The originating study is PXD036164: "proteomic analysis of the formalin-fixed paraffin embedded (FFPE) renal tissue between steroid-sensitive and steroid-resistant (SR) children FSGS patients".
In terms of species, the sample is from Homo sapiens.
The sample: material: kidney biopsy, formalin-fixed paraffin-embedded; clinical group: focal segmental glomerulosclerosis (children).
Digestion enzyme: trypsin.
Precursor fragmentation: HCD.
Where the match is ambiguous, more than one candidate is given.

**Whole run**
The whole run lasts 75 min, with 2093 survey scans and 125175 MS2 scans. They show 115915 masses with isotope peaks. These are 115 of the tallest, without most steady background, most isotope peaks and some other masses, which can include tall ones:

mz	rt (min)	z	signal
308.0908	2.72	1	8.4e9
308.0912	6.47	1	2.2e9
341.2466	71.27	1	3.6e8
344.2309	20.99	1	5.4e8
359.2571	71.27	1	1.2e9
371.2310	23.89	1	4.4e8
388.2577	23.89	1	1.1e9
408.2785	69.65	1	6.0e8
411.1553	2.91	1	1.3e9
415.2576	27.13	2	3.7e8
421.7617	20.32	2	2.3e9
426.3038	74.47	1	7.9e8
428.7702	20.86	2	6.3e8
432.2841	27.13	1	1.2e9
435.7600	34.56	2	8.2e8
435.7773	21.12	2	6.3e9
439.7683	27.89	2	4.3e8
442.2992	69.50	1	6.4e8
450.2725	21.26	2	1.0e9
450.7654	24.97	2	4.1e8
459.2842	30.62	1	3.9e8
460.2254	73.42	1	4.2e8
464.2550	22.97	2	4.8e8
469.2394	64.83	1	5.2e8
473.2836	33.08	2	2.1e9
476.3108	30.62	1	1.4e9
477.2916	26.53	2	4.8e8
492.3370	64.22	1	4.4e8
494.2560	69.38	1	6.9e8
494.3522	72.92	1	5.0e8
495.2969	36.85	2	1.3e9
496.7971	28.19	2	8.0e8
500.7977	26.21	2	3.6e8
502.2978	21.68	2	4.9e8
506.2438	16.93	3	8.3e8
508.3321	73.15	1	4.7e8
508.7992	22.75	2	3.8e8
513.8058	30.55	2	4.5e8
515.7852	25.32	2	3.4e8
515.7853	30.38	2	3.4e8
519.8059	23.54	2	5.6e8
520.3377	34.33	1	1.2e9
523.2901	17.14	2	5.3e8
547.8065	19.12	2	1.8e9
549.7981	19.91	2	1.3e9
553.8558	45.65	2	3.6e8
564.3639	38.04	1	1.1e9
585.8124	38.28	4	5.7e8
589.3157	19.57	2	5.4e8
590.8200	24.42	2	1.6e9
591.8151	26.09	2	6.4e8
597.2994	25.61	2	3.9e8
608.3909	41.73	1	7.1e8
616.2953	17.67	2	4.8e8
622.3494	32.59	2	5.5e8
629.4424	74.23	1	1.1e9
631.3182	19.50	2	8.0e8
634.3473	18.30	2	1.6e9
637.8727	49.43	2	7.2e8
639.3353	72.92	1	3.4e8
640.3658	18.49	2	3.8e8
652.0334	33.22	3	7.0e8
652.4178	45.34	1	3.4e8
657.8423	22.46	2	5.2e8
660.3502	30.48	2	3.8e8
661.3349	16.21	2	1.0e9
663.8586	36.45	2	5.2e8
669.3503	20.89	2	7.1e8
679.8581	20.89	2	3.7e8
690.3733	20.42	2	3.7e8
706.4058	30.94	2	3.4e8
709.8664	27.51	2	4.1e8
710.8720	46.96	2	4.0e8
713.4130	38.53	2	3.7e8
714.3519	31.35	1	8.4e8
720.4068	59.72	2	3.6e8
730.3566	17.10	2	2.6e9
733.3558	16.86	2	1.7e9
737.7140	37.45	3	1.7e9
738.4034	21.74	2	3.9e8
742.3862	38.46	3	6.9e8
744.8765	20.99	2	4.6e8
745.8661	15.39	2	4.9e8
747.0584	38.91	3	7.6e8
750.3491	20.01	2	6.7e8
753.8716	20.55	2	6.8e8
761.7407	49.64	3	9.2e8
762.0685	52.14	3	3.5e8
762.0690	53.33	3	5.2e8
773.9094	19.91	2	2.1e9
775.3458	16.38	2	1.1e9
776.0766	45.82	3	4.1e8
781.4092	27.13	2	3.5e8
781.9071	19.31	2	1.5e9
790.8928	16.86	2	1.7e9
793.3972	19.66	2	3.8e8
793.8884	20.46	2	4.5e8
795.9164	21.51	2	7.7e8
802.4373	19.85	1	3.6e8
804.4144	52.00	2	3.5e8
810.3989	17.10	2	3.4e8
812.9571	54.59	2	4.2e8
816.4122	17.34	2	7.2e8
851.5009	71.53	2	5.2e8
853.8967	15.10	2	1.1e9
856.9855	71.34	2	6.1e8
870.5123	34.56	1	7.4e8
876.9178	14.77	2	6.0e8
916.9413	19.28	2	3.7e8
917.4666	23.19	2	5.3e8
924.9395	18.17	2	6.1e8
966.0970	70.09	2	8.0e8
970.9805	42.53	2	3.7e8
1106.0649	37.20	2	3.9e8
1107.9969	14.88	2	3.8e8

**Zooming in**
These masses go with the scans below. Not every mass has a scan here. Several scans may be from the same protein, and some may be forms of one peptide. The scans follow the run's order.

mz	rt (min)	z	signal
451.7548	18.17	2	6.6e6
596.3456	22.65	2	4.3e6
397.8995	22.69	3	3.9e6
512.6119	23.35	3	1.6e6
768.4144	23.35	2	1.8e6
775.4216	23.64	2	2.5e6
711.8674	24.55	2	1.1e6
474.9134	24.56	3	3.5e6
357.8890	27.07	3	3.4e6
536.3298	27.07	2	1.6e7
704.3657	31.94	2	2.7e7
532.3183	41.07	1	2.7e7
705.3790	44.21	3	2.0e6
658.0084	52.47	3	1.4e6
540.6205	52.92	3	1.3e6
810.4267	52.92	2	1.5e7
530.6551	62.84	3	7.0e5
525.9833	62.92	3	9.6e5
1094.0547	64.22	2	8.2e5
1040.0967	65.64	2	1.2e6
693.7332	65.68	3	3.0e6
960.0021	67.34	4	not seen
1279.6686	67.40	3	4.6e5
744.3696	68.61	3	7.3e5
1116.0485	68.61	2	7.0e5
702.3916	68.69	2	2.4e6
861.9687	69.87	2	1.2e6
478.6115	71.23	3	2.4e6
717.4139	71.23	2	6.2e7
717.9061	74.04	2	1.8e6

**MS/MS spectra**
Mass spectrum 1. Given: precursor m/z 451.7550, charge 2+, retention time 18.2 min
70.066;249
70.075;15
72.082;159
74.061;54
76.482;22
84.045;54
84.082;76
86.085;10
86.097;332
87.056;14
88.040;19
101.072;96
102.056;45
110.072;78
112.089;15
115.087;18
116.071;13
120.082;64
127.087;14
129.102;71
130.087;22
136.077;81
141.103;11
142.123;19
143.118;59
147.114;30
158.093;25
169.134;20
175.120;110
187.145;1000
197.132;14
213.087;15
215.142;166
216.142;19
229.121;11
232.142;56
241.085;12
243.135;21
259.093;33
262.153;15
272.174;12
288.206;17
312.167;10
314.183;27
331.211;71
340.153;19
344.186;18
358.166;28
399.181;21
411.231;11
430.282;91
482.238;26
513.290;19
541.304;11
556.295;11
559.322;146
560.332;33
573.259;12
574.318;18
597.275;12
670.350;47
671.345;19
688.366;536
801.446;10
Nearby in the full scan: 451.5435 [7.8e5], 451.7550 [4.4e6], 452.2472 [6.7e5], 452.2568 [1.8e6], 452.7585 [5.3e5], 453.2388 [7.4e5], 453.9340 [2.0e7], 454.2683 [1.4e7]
Identified fragments: 187.145 a2 | 688.366 y6 | 86.097 imm(L/I) | 215.142 b2 | 72.082 imm(V) | 559.322 y5 | 175.120 y1 | 430.282 y4 | 331.211 y3 | 232.142 y2 | 74.061 a1 | 84.045 imm(E-18) | 670.350 y6-18 | 102.056 imm(E) | 259.093 EE internal | 358.166 EEV internal | 314.183 y3-17 | 158.093 y1-17 | 243.135 IE internal | 340.153 EEV-18 internal | 671.345 y6-17 | 344.186 b3 | 112.089 imm(R-17) | 197.132 b2-18 | 241.085 EE-18 internal | 541.304 y5-18 | 229.121 EV internal | 801.446 y7
Best match: TIEEVVGR - very high, 99%
Protein: Aldehyde dehydrogenase, mitochondrial (ALDH2, P05091)

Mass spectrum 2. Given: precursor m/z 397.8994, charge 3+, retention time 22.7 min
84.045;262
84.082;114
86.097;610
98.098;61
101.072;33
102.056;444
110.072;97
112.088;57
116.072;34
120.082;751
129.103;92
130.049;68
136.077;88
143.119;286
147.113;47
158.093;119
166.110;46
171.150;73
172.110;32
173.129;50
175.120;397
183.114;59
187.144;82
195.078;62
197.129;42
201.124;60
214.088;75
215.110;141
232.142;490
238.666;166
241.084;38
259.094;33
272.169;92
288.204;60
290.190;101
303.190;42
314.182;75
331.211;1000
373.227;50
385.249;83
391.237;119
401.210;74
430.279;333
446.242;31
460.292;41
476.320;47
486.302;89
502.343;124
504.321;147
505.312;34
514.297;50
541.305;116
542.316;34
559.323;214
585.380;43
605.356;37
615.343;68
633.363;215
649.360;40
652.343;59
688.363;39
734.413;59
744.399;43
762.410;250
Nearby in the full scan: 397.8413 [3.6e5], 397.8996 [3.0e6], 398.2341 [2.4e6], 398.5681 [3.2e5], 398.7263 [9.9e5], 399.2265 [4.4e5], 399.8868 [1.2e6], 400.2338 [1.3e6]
Relative to scan 1, the neutral mass is about 289.18 Da heavier. Shared peaks include scan 1's y1, y2, y3, y4, y5 and y6. Shifted by that mass: that scan's b2 to 504.321 (b4 here), b3 to 633.363 (b5 here).
Identified fragments: 331.211 y3 | 120.082 imm(F) | 86.097 imm(L/I) | 232.142 y2 | 102.056 imm(E) | 175.120 y1 | 430.279 y4 | 84.045 imm(E-18) | 762.410 b6 | 633.363 b5 | 559.323 y5 | 504.321 b4 | 158.093 y1-17 | 391.237 b3 | 290.190 b2 | 314.182 y3-17 | 734.413 a6 | 112.088 imm(R-17) | 514.297 y9-17^2+ | 373.227 b3-18 | 166.110 y3^2+ | 744.399 b6-18 | 688.363 y6 | 241.084 EE-18 internal | 259.094 EE internal
Best match: FK(+14.02)TIEEVVGR - high, 85% / other - very low, 15%
Protein: Aldehyde dehydrogenase, mitochondrial (ALDH2, P05091)

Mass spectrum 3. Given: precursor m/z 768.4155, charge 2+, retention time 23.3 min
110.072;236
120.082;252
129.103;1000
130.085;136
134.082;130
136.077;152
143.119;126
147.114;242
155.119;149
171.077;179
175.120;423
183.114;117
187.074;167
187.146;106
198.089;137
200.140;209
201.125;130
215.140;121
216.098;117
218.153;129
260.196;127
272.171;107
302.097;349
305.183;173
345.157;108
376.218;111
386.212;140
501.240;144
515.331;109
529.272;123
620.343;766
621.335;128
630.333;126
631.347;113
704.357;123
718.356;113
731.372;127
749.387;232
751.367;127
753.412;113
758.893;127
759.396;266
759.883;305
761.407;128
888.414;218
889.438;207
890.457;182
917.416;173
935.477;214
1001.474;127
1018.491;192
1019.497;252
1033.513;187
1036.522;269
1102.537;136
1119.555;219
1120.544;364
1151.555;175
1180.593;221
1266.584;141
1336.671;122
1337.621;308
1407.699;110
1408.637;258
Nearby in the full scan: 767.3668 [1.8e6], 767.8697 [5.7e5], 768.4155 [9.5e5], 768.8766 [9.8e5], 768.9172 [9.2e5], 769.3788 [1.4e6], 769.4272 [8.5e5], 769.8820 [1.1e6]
Identified fragments: 129.103 y1-18 | 759.883 precursor-17^2+ | 759.396 precursor-18^2+ | 120.082 imm(F) | 1019.497 b10 | 147.114 y1 | 1180.593 y10 | 200.140 b2 | 1033.513 y9 | 130.085 y1-17 | 260.196 y2 | 704.357 y13^2+ | 1336.671 y12 | 183.114 b2-17 | 631.347 y5 | 1407.699 y13
Best match: KAGVFSDLSNQELK - very high, 99%
Protein: Diamine oxidase [copper-containing] (AOC1, P19801)

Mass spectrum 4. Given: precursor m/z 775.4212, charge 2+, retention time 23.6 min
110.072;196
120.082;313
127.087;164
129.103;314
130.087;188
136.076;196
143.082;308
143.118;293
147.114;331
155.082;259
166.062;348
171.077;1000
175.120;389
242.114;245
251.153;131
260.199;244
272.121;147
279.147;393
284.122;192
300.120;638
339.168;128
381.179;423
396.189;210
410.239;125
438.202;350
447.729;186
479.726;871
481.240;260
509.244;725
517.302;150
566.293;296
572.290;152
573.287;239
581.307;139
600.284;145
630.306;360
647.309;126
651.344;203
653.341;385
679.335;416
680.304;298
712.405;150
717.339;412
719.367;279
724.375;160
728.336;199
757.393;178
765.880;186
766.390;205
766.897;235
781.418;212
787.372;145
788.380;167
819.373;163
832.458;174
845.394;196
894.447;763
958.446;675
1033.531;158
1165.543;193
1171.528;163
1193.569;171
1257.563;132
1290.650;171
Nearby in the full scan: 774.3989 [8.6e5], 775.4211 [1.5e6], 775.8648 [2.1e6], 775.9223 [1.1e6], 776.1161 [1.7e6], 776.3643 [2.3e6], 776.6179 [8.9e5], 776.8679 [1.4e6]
Identified fragments: 147.114 y1 | 129.103 y1-18 | 120.082 imm(F) | 719.367 b7 | 260.199 y2 | 766.897 precursor-17^2+ | 130.087 y1-17 | 832.458 b8 | 1290.650 b12 | 1033.531 b10 | 572.290 b11-18^2+ | 517.302 y4 | 581.307 b11^2+
Best match: K(+14.02)AGVFSDLSNQELK - very low, 35% / other - moderate, 65%
Protein: Diamine oxidase [copper-containing] (AOC1, P19801), if the peptide is right

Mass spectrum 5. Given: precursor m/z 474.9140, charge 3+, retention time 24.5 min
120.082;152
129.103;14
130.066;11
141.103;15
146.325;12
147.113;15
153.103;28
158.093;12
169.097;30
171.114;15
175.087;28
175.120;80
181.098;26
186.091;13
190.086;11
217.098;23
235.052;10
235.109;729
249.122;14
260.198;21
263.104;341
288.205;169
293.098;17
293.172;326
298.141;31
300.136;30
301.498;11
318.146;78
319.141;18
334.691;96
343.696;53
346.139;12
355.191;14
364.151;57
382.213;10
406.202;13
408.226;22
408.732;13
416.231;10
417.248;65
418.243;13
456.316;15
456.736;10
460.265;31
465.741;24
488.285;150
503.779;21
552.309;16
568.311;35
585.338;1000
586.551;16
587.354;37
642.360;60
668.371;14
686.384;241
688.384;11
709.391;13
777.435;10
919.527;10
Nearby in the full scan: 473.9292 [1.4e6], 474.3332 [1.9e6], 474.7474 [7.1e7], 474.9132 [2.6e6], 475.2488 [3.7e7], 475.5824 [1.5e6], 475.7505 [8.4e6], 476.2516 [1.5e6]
Identified fragments: 120.082 imm(F) | 175.120 y1 | 460.265 y8^2+ | 503.779 y9^2+ | 552.309 y10^2+ | 355.191 y6^2+ | 709.391 y6 | 158.093 y1-17 | 416.231 y4 | 919.527 y8
Best match: GDFPSPIH(+57.02)VSGPR - low, 40% / other - low, 60%
Protein: Diamine oxidase [copper-containing] (AOC1, P19801), if the peptide is right

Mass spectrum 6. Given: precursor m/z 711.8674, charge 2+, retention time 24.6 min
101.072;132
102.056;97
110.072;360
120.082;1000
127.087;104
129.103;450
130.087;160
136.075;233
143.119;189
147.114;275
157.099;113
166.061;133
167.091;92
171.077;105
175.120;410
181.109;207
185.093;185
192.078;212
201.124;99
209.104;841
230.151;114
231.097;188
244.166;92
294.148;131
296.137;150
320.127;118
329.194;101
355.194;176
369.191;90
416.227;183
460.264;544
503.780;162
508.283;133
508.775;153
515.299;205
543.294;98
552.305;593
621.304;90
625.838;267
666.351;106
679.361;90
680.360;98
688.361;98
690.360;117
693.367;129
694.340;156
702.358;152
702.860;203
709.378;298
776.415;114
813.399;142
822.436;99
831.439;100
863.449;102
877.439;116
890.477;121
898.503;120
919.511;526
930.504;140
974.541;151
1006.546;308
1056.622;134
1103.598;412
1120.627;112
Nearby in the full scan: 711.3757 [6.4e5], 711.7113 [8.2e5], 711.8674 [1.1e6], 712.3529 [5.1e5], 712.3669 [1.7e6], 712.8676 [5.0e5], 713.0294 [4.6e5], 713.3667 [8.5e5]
Identified fragments: 120.082 imm(F) | 552.305 y10^2+ | 460.264 y8^2+ | 919.511 y8 | 1103.598 y10 | 175.120 y1 | 110.072 imm(H) | 1006.546 y9 | 709.378 y6 | 625.838 y11^2+ | 515.299 y5 | 702.860 precursor-18^2+ | 185.093 PS internal | 416.227 y4 | 355.194 y6^2+ | 503.780 y9^2+ | 320.127 b3 | 157.099 PS-28 internal | 329.194 y3 | 543.294 y10-18^2+
Best match: GDFPSPIH(+57.02)VSGPR - high, 90%
Protein: Diamine oxidase [copper-containing] (AOC1, P19801)

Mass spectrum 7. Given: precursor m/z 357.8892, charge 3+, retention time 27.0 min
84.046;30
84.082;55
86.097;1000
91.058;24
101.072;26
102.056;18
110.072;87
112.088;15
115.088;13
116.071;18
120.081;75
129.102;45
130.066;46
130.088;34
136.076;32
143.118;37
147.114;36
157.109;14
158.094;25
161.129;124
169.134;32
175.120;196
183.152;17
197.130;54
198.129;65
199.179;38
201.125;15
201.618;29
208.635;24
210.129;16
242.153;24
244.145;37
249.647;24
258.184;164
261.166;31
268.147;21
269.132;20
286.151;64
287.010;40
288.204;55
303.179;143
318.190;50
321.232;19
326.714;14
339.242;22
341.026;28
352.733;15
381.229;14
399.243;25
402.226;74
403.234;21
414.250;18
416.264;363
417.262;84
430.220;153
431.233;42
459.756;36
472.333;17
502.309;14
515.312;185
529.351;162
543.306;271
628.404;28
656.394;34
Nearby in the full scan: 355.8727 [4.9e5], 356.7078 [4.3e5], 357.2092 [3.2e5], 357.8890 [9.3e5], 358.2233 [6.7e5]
Identified fragments: 86.097 imm(L/I) | 416.264 y3 | 543.306 b4 | 175.120 y1 | 515.312 a4 | 529.351 y4 | 430.220 b3 | 303.179 y2 | 402.226 a3 | 286.151 y2-17 | 244.145 b2 | 656.394 b5 | 84.046 imm(Q-17) | 101.072 imm(Q) | 158.094 y1-17 | 399.243 y3-17 | 208.635 y3^2+ | 242.153 IQ internal | 112.088 imm(R-17) | 157.109 y1-18
Best match: RSWLIIQR - very high, 99%
Protein: Diamine oxidase [copper-containing] (AOC1, P19801)

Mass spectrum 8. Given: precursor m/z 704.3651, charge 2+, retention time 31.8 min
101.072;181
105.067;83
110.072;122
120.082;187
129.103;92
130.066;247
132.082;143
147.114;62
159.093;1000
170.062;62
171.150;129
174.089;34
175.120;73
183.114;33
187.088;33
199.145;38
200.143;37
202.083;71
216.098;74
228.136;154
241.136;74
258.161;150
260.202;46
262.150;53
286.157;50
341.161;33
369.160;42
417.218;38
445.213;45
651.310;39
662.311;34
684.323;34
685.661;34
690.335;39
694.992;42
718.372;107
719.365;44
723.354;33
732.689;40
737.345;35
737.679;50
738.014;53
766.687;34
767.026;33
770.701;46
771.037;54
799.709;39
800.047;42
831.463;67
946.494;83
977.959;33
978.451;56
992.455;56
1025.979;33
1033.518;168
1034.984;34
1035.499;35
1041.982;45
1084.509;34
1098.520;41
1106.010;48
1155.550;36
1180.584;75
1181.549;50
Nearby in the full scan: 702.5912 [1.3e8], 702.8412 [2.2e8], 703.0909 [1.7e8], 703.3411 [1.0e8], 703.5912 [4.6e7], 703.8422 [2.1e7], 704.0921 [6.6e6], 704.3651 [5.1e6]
Against scan 3, the neutral mass is about 128.10 Da lighter. The peaks in common include scan 3's y1, y9 and y10.
Identified fragments: 120.082 imm(F) | 101.072 a2 | 1033.518 y9 | 228.136 b3 | 718.372 y6 | 129.103 y1-18 | 946.494 y8 | 1180.584 y10 | 831.463 y7 | 147.114 y1 | 690.335 b7 | 200.143 a3
Best match: AGVFSDLSNQELK - very high, 99%
Protein: Diamine oxidase [copper-containing] (AOC1, P19801)

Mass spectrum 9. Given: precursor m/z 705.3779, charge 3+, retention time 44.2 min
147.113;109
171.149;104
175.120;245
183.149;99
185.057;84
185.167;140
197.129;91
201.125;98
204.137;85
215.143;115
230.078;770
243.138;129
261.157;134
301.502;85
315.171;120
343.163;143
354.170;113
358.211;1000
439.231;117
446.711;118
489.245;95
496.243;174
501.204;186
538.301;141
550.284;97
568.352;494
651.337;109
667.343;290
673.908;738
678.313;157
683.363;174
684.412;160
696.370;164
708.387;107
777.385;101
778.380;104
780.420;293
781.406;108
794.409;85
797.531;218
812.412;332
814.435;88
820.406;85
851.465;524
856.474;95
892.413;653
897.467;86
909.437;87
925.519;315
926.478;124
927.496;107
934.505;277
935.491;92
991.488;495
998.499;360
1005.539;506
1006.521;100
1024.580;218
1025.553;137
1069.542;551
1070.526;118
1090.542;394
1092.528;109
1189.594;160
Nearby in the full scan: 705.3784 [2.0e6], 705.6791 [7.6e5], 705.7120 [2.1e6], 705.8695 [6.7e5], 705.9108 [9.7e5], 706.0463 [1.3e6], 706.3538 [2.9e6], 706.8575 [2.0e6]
Identified fragments: 358.211 y4 | 892.413 b8 | 991.488 b9 | 568.352 y6 | 1090.542 b10 | 812.412 y8 | 925.519 y9 | 1024.580 y10 | 496.243 b9^2+ | 683.363 y7 | 1189.594 b11 | 678.313 b6 | 261.157 y3 | 446.711 b8^2+ | 147.113 y1 | 927.496 b17^2+ | 777.385 b7 | 794.409 y8-18 | 204.137 y2
Best match: K(+14.02)YADGEVDVVVLEDPLPGGK - low, 55% / KYADGE(+14.02)VDVVVLEDPLPGGK - very low, 20% / KYAD(+14.02)GEVDVVVLEDPLPGGK - very low, 15% / other - very low, 10%
Positional isomers that this scan does not fully resolve.
Protein: Diamine oxidase [copper-containing] (AOC1, P19801)

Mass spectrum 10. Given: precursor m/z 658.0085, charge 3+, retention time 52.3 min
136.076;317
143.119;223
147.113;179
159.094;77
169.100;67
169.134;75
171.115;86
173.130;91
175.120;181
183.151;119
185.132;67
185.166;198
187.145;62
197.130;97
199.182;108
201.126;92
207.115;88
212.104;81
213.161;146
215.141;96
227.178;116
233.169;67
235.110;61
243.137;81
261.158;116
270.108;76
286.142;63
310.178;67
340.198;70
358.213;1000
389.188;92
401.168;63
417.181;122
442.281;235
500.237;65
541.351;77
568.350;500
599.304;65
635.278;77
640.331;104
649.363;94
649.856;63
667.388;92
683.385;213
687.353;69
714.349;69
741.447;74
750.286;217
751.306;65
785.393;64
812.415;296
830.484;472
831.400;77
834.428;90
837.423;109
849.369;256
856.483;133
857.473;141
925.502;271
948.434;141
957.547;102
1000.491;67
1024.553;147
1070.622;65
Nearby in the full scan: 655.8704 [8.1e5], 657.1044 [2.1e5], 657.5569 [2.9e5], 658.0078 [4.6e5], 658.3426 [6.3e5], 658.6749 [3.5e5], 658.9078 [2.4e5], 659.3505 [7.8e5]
Identified fragments: 358.213 y4 | 568.350 y6 | 136.076 imm(Y) | 812.415 y8 | 925.502 y9 | 849.369 b8 | 750.286 b7 | 683.385 y7 | 185.166 VL-28 internal | 147.113 y1 | 1024.553 y10 | 213.161 VL internal | 948.434 b9 | 261.158 y3 | 215.141 LE-28 internal | 207.115 a2 | 243.137 LE internal | 212.104 PGG internal | 635.278 b6 | 340.198 y4-18 | 286.142 GEV internal | 401.168 DGEV internal | 235.110 b2
Best match: YADGEVDVVVLEDPLPGGK - very high, 99%
Protein: Diamine oxidase [copper-containing] (AOC1, P19801)

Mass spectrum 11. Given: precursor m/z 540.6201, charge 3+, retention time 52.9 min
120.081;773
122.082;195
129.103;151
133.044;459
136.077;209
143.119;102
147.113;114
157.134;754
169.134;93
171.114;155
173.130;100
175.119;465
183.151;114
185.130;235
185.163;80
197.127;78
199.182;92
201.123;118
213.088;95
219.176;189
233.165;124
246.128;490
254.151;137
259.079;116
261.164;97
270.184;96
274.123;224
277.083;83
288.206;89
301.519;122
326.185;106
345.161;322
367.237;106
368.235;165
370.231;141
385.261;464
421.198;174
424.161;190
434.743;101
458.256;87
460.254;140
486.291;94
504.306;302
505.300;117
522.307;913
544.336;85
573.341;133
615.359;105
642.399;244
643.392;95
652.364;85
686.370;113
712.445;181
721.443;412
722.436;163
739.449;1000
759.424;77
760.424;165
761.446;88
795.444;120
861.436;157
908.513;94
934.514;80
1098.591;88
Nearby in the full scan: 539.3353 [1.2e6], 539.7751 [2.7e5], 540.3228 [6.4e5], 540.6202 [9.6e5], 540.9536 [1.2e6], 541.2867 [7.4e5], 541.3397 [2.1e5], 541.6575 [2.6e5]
Identified fragments: 739.449 y7 | 120.081 imm(F) | 157.134 a2 | 175.119 y1 | 385.261 y3 | 133.044 imm(C(cam)) | 721.443 y7-18 | 345.161 b3 | 642.399 y6 | 185.130 b2 | 368.235 y3-17 | 722.436 y7-17 | 370.231 y7^2+ | 254.151 GVP internal | 367.237 GVPL internal | 434.743 y8-18^2+ | 288.206 y2
Best match: ALC(+57.02)LFEM(+15.99)PTGVPLR - very high, 99%
Protein: Diamine oxidase [copper-containing] (AOC1, P19801)

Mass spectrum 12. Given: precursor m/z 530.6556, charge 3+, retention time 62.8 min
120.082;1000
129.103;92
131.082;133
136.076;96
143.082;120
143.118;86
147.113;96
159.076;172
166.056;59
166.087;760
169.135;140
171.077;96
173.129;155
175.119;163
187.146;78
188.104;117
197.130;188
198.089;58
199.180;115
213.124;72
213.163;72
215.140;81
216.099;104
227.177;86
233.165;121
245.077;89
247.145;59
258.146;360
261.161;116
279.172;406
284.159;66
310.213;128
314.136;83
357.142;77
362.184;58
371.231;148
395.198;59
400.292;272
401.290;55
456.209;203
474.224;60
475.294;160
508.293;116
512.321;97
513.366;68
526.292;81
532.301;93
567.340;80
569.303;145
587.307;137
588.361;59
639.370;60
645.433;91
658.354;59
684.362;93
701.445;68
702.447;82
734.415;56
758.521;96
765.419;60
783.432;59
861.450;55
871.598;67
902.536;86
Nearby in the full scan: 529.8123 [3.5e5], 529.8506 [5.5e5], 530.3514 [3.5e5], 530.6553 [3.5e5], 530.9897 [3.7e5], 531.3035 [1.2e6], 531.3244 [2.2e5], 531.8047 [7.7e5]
Identified fragments: nothing assigned
Best match: unidentified

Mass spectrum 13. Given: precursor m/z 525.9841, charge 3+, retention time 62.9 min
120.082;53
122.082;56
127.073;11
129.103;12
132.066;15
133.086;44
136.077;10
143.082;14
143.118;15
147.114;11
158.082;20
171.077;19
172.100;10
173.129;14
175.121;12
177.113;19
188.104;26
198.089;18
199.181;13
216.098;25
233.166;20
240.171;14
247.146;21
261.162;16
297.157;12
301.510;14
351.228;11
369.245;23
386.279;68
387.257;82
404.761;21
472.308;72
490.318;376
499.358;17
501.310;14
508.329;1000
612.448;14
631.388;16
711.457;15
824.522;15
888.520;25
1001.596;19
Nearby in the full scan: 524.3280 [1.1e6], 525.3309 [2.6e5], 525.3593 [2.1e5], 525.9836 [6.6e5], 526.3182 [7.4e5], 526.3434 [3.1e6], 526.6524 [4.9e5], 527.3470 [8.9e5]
Identified fragments: 386.279 y3 | 120.082 imm(F) | 188.104 a2 | 888.520 y7 | 216.098 b2 | 369.245 y3-17 | 1001.596 y8 | 198.089 b2-18 | 499.358 y4 | 631.388 y10^2+ | 501.310 y8^2+ | 612.448 y5 | 297.157 b3-18 | 129.103 y1-18 | 147.114 y1
Best match: NTVFLIEM(+15.99)LLPK(+14.02)K - low, 40% / other - low, 60%
Protein: Diamine oxidase [copper-containing] (AOC1, P19801), if the peptide is right

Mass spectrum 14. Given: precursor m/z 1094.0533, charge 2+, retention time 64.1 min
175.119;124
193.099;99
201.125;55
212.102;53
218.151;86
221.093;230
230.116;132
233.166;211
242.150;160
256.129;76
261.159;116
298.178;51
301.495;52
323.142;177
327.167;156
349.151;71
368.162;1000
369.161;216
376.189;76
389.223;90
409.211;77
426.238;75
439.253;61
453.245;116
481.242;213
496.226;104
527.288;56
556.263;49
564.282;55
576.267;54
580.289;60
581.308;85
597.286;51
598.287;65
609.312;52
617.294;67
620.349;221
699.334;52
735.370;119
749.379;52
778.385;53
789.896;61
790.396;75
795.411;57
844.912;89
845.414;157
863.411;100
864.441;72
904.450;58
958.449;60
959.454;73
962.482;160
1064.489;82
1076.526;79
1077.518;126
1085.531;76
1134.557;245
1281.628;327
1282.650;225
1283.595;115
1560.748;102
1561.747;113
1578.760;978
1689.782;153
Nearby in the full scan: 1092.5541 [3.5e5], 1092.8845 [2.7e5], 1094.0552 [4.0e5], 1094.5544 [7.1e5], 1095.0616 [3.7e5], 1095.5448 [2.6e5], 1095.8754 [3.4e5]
Identified fragments: 368.162 b3 | 1578.760 y15 | 1281.628 y12 | 1134.557 y11 | 221.093 b2 | 620.349 y6 | 481.242 b4 | 233.166 FI-28 internal | 242.150 IQ internal | 962.482 y9 | 845.414 y8-18 | 327.167 QPT internal | 1689.782 y16-17 | 1077.518 y10 | 735.370 y7 | 261.159 FI internal | 1561.747 y15-17 | 1560.748 y15-18 | 193.099 a2 | 844.912 y16-18^2+ | 218.151 y2 | 581.308 a5 | 1085.531 precursor-17^2+ | 790.396 y15^2+ 13C | 426.238 QPTV internal | 617.294 PTVFGD internal | 789.896 y15^2+ | 201.125 y2-17 | 609.312 b5 | 298.178 PTV internal
Best match: GYFIQPTVFGDVQDGMTIAK - very high, 99%
Protein: Aldehyde dehydrogenase, mitochondrial (ALDH2, P05091)

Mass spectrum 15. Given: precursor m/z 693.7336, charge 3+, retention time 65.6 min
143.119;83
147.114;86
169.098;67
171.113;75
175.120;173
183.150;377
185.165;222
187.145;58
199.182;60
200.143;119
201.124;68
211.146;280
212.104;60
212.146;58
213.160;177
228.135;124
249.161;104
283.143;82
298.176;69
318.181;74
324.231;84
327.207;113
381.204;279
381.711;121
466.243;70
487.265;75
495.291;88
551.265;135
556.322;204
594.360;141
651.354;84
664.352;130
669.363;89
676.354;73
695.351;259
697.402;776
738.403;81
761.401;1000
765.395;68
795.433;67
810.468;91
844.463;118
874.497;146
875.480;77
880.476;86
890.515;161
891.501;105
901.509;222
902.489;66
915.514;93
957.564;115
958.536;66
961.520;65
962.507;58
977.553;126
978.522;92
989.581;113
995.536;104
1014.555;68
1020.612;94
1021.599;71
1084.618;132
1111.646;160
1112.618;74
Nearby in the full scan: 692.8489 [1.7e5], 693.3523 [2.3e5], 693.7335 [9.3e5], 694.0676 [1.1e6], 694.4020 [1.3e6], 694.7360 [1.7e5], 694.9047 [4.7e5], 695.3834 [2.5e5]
Identified fragments: 761.401 y7 | 697.402 y7-64 | 381.204 y7^2+ | 185.165 a2 | 213.160 b2 | 175.120 y1 | 890.515 b10-18 | 874.497 y8 | 594.360 b6 | 551.265 y5 | 1084.618 y10 | 664.352 y6 | 977.553 b11-18 | 228.135 AVG internal | 327.207 b3 | 891.501 b10-17 | 995.536 b11 | 978.522 b11-17 | 495.291 b5 | 324.231 PLL internal | 283.143 NPA internal | 738.403 b8 | 487.265 y5-64 | 298.176 LSP internal | 795.433 b9
Best match: VINPAVGSGLSPLLPLAM(+15.99)SAR - very high, 99%
Protein: Coiled-coil domain-containing protein 22 (CCDC22, O60826)

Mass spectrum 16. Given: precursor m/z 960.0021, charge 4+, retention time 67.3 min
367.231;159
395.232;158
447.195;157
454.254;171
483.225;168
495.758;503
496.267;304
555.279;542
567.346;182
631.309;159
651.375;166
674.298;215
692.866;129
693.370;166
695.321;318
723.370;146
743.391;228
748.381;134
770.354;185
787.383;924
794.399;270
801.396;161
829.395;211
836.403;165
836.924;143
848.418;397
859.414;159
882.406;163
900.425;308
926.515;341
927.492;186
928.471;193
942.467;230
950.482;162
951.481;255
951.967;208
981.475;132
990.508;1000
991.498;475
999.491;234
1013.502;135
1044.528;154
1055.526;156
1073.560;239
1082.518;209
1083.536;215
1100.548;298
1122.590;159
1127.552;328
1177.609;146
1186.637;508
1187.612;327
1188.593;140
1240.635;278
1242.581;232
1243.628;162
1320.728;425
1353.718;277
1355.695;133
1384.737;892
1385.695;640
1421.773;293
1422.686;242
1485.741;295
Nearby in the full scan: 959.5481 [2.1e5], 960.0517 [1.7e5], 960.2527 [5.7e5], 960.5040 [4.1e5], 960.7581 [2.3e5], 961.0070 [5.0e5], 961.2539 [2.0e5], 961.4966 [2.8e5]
Identified fragments: nothing assigned
Best match: no peptide assigned

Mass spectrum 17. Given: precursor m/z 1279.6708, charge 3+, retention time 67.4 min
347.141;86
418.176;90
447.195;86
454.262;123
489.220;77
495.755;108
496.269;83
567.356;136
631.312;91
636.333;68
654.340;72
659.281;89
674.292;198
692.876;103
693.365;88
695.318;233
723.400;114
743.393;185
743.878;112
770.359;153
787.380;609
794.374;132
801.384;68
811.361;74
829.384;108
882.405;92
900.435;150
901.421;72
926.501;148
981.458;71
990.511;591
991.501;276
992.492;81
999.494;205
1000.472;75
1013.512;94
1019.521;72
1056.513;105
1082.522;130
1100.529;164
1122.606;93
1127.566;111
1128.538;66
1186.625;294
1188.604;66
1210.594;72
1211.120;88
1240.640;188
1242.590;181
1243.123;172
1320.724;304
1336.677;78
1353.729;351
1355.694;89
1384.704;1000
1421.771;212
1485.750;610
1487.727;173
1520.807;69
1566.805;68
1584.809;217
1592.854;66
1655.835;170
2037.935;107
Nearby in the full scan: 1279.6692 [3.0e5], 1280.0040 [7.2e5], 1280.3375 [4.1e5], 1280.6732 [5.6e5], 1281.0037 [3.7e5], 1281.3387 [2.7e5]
Identified fragments: 1384.704 y13 | 1485.750 y14 | 990.511 y9 | 1320.724 y13-64 | 1186.625 y11 | 695.318 y6 | 1421.771 y14-64 | 743.393 y14^2+ | 900.435 b9 | 926.501 y9-64 | 794.374 y7 | 495.755 y9^2+ | 692.876 y13^2+ | 882.405 b9-18 | 631.312 y6-64 | 1019.521 y20^2+ | 1566.805 y15-18
Best match: AM(+31.99)QAAGQIPATALLPTMTPDGLAVTPTPVPVVGSQM(+15.99)TR - very low, 25% / AMQAAGQIPATALLPTM(+31.99)TPDGLAVTPTPVPVVGSQM(+15.99)TR - very low, 10% / other - moderate, 65%
Positional isomers that this scan does not fully resolve.
Protein: Splicing factor U2AF 65 kDa subunit (U2AF2, P26368), if the peptide is right

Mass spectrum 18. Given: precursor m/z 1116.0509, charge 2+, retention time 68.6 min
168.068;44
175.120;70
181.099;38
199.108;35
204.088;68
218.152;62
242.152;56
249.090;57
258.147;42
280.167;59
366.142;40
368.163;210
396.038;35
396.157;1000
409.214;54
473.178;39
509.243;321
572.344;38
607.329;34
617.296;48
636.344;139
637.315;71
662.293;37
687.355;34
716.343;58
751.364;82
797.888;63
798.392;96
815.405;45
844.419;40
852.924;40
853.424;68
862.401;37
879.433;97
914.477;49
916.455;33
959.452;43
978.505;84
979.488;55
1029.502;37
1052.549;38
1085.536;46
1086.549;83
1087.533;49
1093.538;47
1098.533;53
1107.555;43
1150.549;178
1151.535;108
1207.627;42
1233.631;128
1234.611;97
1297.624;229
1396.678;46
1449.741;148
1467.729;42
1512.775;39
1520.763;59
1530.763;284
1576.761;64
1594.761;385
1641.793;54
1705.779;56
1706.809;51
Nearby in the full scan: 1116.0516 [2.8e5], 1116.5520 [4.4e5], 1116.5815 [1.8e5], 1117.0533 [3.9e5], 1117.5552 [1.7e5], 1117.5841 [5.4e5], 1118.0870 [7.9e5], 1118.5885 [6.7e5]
Identified fragments: 396.157 b3 | 1594.761 y15 | 509.243 b4 | 1297.624 y12 | 368.163 a3 | 1150.549 y11 | 636.344 y6 | 879.433 y8 | 798.392 y15^2+ 13C | 978.505 y9 | 1086.549 y11-64 | 751.364 y7 | 637.315 b5 | 853.424 y16-17^2+ | 1576.761 y15-18 | 797.888 y15^2+ | 218.152 y2 | 716.343 b6-18 | 249.090 b2 | 242.152 IQ internal | 617.296 PTVFGD internal | 1093.538 y10 | 1396.678 y13 | 1107.555 precursor-17^2+ | 852.924 y16-18^2+ | 572.344 y6-64 | 181.099 PT-18 internal | 862.401 y8-17 | 199.108 PT internal | 916.455 b8-18
Best match: (+27.99)-GYFIQPTVFGDVQDGM(+15.99)TIAK - high, 90%
Protein: Aldehyde dehydrogenase, mitochondrial (ALDH2, P05091)

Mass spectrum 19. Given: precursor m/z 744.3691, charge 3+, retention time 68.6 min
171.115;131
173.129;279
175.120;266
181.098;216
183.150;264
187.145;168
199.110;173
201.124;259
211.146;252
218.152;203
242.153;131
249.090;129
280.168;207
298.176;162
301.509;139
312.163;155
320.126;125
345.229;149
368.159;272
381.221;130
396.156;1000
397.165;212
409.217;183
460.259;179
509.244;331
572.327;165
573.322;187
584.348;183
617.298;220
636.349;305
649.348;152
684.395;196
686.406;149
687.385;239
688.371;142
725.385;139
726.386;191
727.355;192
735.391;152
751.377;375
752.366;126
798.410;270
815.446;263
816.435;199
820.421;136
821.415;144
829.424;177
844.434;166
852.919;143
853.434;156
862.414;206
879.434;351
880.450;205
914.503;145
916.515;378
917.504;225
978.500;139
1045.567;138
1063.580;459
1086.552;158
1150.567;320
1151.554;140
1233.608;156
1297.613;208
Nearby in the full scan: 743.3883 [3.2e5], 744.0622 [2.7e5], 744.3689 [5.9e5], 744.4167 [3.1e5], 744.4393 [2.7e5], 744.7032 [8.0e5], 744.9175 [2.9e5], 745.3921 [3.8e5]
Identified fragments: 396.156 b3 | 751.377 y7 | 879.434 y8 | 509.244 b4 | 1150.567 y11 | 636.349 y6 | 368.159 a3 | 201.124 y2-17 | 617.298 PTVFGD internal | 1297.613 y12 | 862.414 y8-17 | 218.152 y2 | 1086.552 y11-64 | 914.503 y9-64 | 852.919 y16-18^2+ | 978.500 y9 | 249.090 b2 | 320.126 FGD internal
Best match: (+27.99)-GYFIQPTVFGDVQDGM(+15.99)TIAK - low, 40% / other - low, 60%
Protein: Aldehyde dehydrogenase, mitochondrial (ALDH2, P05091), if the peptide is right

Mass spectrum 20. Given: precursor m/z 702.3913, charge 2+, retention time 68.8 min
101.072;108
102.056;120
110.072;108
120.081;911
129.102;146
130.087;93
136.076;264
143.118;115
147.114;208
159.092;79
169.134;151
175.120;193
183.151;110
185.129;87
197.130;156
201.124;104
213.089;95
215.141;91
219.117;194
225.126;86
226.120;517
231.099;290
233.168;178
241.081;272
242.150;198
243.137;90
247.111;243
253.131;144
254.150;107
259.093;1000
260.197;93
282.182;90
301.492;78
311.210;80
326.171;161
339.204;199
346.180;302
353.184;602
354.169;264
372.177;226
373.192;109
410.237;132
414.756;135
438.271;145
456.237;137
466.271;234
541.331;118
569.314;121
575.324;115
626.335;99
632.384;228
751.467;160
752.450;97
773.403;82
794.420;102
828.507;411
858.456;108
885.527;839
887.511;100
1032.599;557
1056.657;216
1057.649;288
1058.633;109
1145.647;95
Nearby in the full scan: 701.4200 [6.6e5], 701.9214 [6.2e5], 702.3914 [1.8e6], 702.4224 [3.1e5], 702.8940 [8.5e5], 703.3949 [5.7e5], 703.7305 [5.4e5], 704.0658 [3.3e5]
Identified fragments: 259.093 b2 | 120.081 imm(F) | 885.527 y8 | 1032.599 y9 | 828.507 y7 | 231.099 a2 | 241.081 b2-18 | 354.169 b3-18 | 632.384 y5 | 372.177 b3 | 147.114 y1 | 242.150 QI internal | 197.130 PV internal | 169.134 PV-28 internal | 129.102 y1-18 | 414.756 y7^2+ | 569.314 PVMQI internal | 102.056 a1 | 373.192 MQI internal | 101.072 imm(Q) | 254.150 GPV internal | 260.197 y2 | 130.087 y1-17 | 215.141 EI-28 internal | 243.137 EI internal | 225.126 EI-18 internal
Best match: EEIFGPVMQILK - very high, 99%
Protein: Aldehyde dehydrogenase, mitochondrial (ALDH2, P05091)

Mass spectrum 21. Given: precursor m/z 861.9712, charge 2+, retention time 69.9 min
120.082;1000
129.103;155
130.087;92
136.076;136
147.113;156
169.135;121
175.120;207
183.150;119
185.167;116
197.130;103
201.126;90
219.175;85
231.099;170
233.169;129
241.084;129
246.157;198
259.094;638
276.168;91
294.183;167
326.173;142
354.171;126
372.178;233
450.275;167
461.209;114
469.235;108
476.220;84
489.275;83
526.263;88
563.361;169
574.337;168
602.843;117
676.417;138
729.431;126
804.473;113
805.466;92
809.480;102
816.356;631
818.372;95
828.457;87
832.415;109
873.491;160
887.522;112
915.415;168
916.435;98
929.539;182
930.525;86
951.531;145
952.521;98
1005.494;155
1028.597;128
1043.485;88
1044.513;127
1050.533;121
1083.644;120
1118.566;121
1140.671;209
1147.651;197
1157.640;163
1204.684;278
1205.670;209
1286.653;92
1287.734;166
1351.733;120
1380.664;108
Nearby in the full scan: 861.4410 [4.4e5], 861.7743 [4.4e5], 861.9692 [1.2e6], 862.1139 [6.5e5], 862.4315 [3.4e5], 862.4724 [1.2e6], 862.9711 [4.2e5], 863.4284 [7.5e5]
Compared with scan 20, this peptide measures about 319.16 Da heavier. Shared peaks include that scan's b2, b3 and y1. Shifted by that mass, divided by the ion's charge: that scan's y5 to 951.531 (y7 here), y7 to 1147.651 (y9 here), y7^2+ to 574.337 (y9^2+ here), y8 to 1204.684 (y10 here), y9 to 1351.733 (y11 here).
Identified fragments: 120.082 imm(F) | 259.094 b2 | 1204.684 y10 | 372.178 b3 | 1147.651 y9 | 231.099 a2 | 563.361 y4 | 574.337 y9^2+ | 294.183 y2 | 450.275 y3 | 147.113 y1 | 129.103 y1-18 | 951.531 y7 | 241.084 b2-18 | 354.171 b3-18 | 1351.733 y11 | 602.843 y10^2+ | 130.087 y1-17
Best match: EEIFGPVM(+15.99)QILK(+27.99)FK - high, 90%
Protein: Aldehyde dehydrogenase, mitochondrial (ALDH2, P05091)

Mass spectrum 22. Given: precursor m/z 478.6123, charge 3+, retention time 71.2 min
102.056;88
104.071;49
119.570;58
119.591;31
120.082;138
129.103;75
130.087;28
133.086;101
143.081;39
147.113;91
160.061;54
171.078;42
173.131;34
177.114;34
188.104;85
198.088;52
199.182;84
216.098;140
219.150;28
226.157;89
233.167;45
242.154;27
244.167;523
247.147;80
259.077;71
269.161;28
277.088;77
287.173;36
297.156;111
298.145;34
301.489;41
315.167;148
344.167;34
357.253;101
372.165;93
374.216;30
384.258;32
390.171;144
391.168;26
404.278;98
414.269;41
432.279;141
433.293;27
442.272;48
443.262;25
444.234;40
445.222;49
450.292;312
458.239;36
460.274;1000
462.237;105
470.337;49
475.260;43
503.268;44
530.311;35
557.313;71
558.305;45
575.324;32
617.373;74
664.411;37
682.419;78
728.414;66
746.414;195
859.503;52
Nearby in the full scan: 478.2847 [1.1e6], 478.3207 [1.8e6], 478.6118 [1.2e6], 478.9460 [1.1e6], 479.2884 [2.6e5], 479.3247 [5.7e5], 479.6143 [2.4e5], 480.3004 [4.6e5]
Identified fragments: 244.167 y2 | 746.414 y6 | 315.167 b3 | 390.171 IEM(+15.99) internal | 216.098 b2 | 120.082 imm(F) | 297.156 b3-18 | 462.237 b4 | 357.253 y3 | 147.113 y1 | 226.157 y2-18 | 102.056 imm(E) | 188.104 a2 | 682.419 y6-64 | 129.103 y1-18 | 617.373 y5 | 557.313 b5-18 | 728.414 y6-18 | 859.503 y7 | 198.088 b2-18 | 470.337 y4 | 558.305 b5-17 | 444.234 b4-18 | 287.173 a3 | 298.145 b3-17 | 575.324 b5 | 374.216 M(+15.99)LL internal | 130.087 y1-17
Best match: NTVFLIEM(+15.99)LLPK - very high, 99%
Protein: Diamine oxidase [copper-containing] (AOC1, P19801)

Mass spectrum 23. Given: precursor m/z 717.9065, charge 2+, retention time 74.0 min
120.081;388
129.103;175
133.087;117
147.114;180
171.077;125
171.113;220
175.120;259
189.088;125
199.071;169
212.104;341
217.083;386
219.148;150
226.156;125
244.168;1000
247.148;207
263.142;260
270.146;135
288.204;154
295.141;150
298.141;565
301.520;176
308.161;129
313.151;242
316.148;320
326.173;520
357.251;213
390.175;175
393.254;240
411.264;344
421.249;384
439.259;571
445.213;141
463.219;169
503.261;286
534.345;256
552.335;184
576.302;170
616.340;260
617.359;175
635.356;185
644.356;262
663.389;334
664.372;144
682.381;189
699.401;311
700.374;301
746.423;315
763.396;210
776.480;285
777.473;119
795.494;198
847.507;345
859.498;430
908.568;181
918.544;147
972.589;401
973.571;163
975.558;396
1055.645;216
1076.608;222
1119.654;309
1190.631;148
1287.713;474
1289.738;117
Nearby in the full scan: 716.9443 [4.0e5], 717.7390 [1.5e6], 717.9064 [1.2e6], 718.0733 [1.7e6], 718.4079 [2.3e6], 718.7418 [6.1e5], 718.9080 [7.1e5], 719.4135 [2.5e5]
Relative to scan 22, the neutral mass is about 0.98 Da heavier. Shared peaks include that scan's y1, y2, y3, y5, y6 and y7. Shifted by that mass: that scan's b2 to 217.083, b3 to 316.148, b4 to 463.219, b5 to 576.302.
Identified fragments: 244.168 y2 | 298.141 b3-18 | 859.498 y7 | 972.589 y8 | 120.081 imm(F) | 217.083 b2 | 421.249 y7-18^2+ | 316.148 b3 | 746.423 y6 | 1119.654 y9 | 357.251 y3 | 147.114 y1 | 617.359 y5 | 129.103 y1-18 | 576.302 b5 | 199.071 b2-18 | 463.219 b4 | 445.213 b4-18 | 226.156 y2-18 | 189.088 a2
Best match: N(+0.98)TVFLIEM(+15.99)LLPK - very high, 99%
Protein: Diamine oxidase [copper-containing] (AOC1, P19801)

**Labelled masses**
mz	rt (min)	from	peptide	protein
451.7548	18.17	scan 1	TIEEVVGR	ALDH2
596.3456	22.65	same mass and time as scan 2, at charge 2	FK(+14.02)TIEEVVGR	ALDH2
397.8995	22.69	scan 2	FK(+14.02)TIEEVVGR	ALDH2
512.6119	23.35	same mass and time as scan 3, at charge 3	KAGVFSDLSNQELK	AOC1
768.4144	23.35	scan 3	KAGVFSDLSNQELK	AOC1
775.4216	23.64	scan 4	K(+14.02)AGVFSDLSNQELK (only a guess)	AOC1, if the peptide is right
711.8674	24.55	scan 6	GDFPSPIH(+57.02)VSGPR	AOC1
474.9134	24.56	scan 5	GDFPSPIH(+57.02)VSGPR (only a guess)	AOC1, if the peptide is right
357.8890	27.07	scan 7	RSWLIIQR	AOC1
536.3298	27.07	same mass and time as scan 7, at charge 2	RSWLIIQR	AOC1
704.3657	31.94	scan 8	AGVFSDLSNQELK	AOC1
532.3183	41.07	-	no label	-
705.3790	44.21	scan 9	K(+14.02)YADGEVDVVVLEDPLPGGK (site uncertain)	AOC1
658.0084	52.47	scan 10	YADGEVDVVVLEDPLPGGK	AOC1
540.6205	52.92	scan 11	ALC(+57.02)LFEM(+15.99)PTGVPLR	AOC1
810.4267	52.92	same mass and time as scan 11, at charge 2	ALC(+57.02)LFEM(+15.99)PTGVPLR	AOC1
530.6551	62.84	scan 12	no label	-
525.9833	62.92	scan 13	NTVFLIEM(+15.99)LLPK(+14.02)K (only a guess)	AOC1, if the peptide is right
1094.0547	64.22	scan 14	GYFIQPTVFGDVQDGMTIAK	ALDH2
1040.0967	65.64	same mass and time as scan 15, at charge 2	VINPAVGSGLSPLLPLAM(+15.99)SAR	CCDC22
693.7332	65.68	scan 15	VINPAVGSGLSPLLPLAM(+15.99)SAR	CCDC22
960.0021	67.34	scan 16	no label	-
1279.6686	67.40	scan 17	AM(+31.99)QAAGQIPATALLPTMTPDGLAVTPTPVPVVGSQM(+15.99)TR (only a guess)	U2AF2, if the peptide is right
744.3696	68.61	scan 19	(+27.99)-GYFIQPTVFGDVQDGM(+15.99)TIAK (only a guess)	ALDH2, if the peptide is right
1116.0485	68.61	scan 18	(+27.99)-GYFIQPTVFGDVQDGM(+15.99)TIAK	ALDH2
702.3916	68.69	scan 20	EEIFGPVMQILK	ALDH2
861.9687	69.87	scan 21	EEIFGPVM(+15.99)QILK(+27.99)FK	ALDH2
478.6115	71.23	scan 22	NTVFLIEM(+15.99)LLPK	AOC1
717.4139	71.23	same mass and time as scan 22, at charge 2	NTVFLIEM(+15.99)LLPK	AOC1
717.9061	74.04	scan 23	N(+0.98)TVFLIEM(+15.99)LLPK	AOC1

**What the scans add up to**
- Scans 1, 2, 14, 18, 20 and 21: 5 peptides of Aldehyde dehydrogenase, mitochondrial (ALDH2, P05091). These scans cover residues 395-436 of its 517 residues. Scan 19 may belong here too.
- Scans 3, 6, 7, 8, 9, 10, 11, 22 and 23: 8 peptides of Diamine oxidase [copper-containing] (AOC1, P19801). These scans cover residues 29-42, 67-78, 198-205, 252-271, 289-301 and 415-428 of its 751 residues. Scans 4, 5 and 13 may belong here too.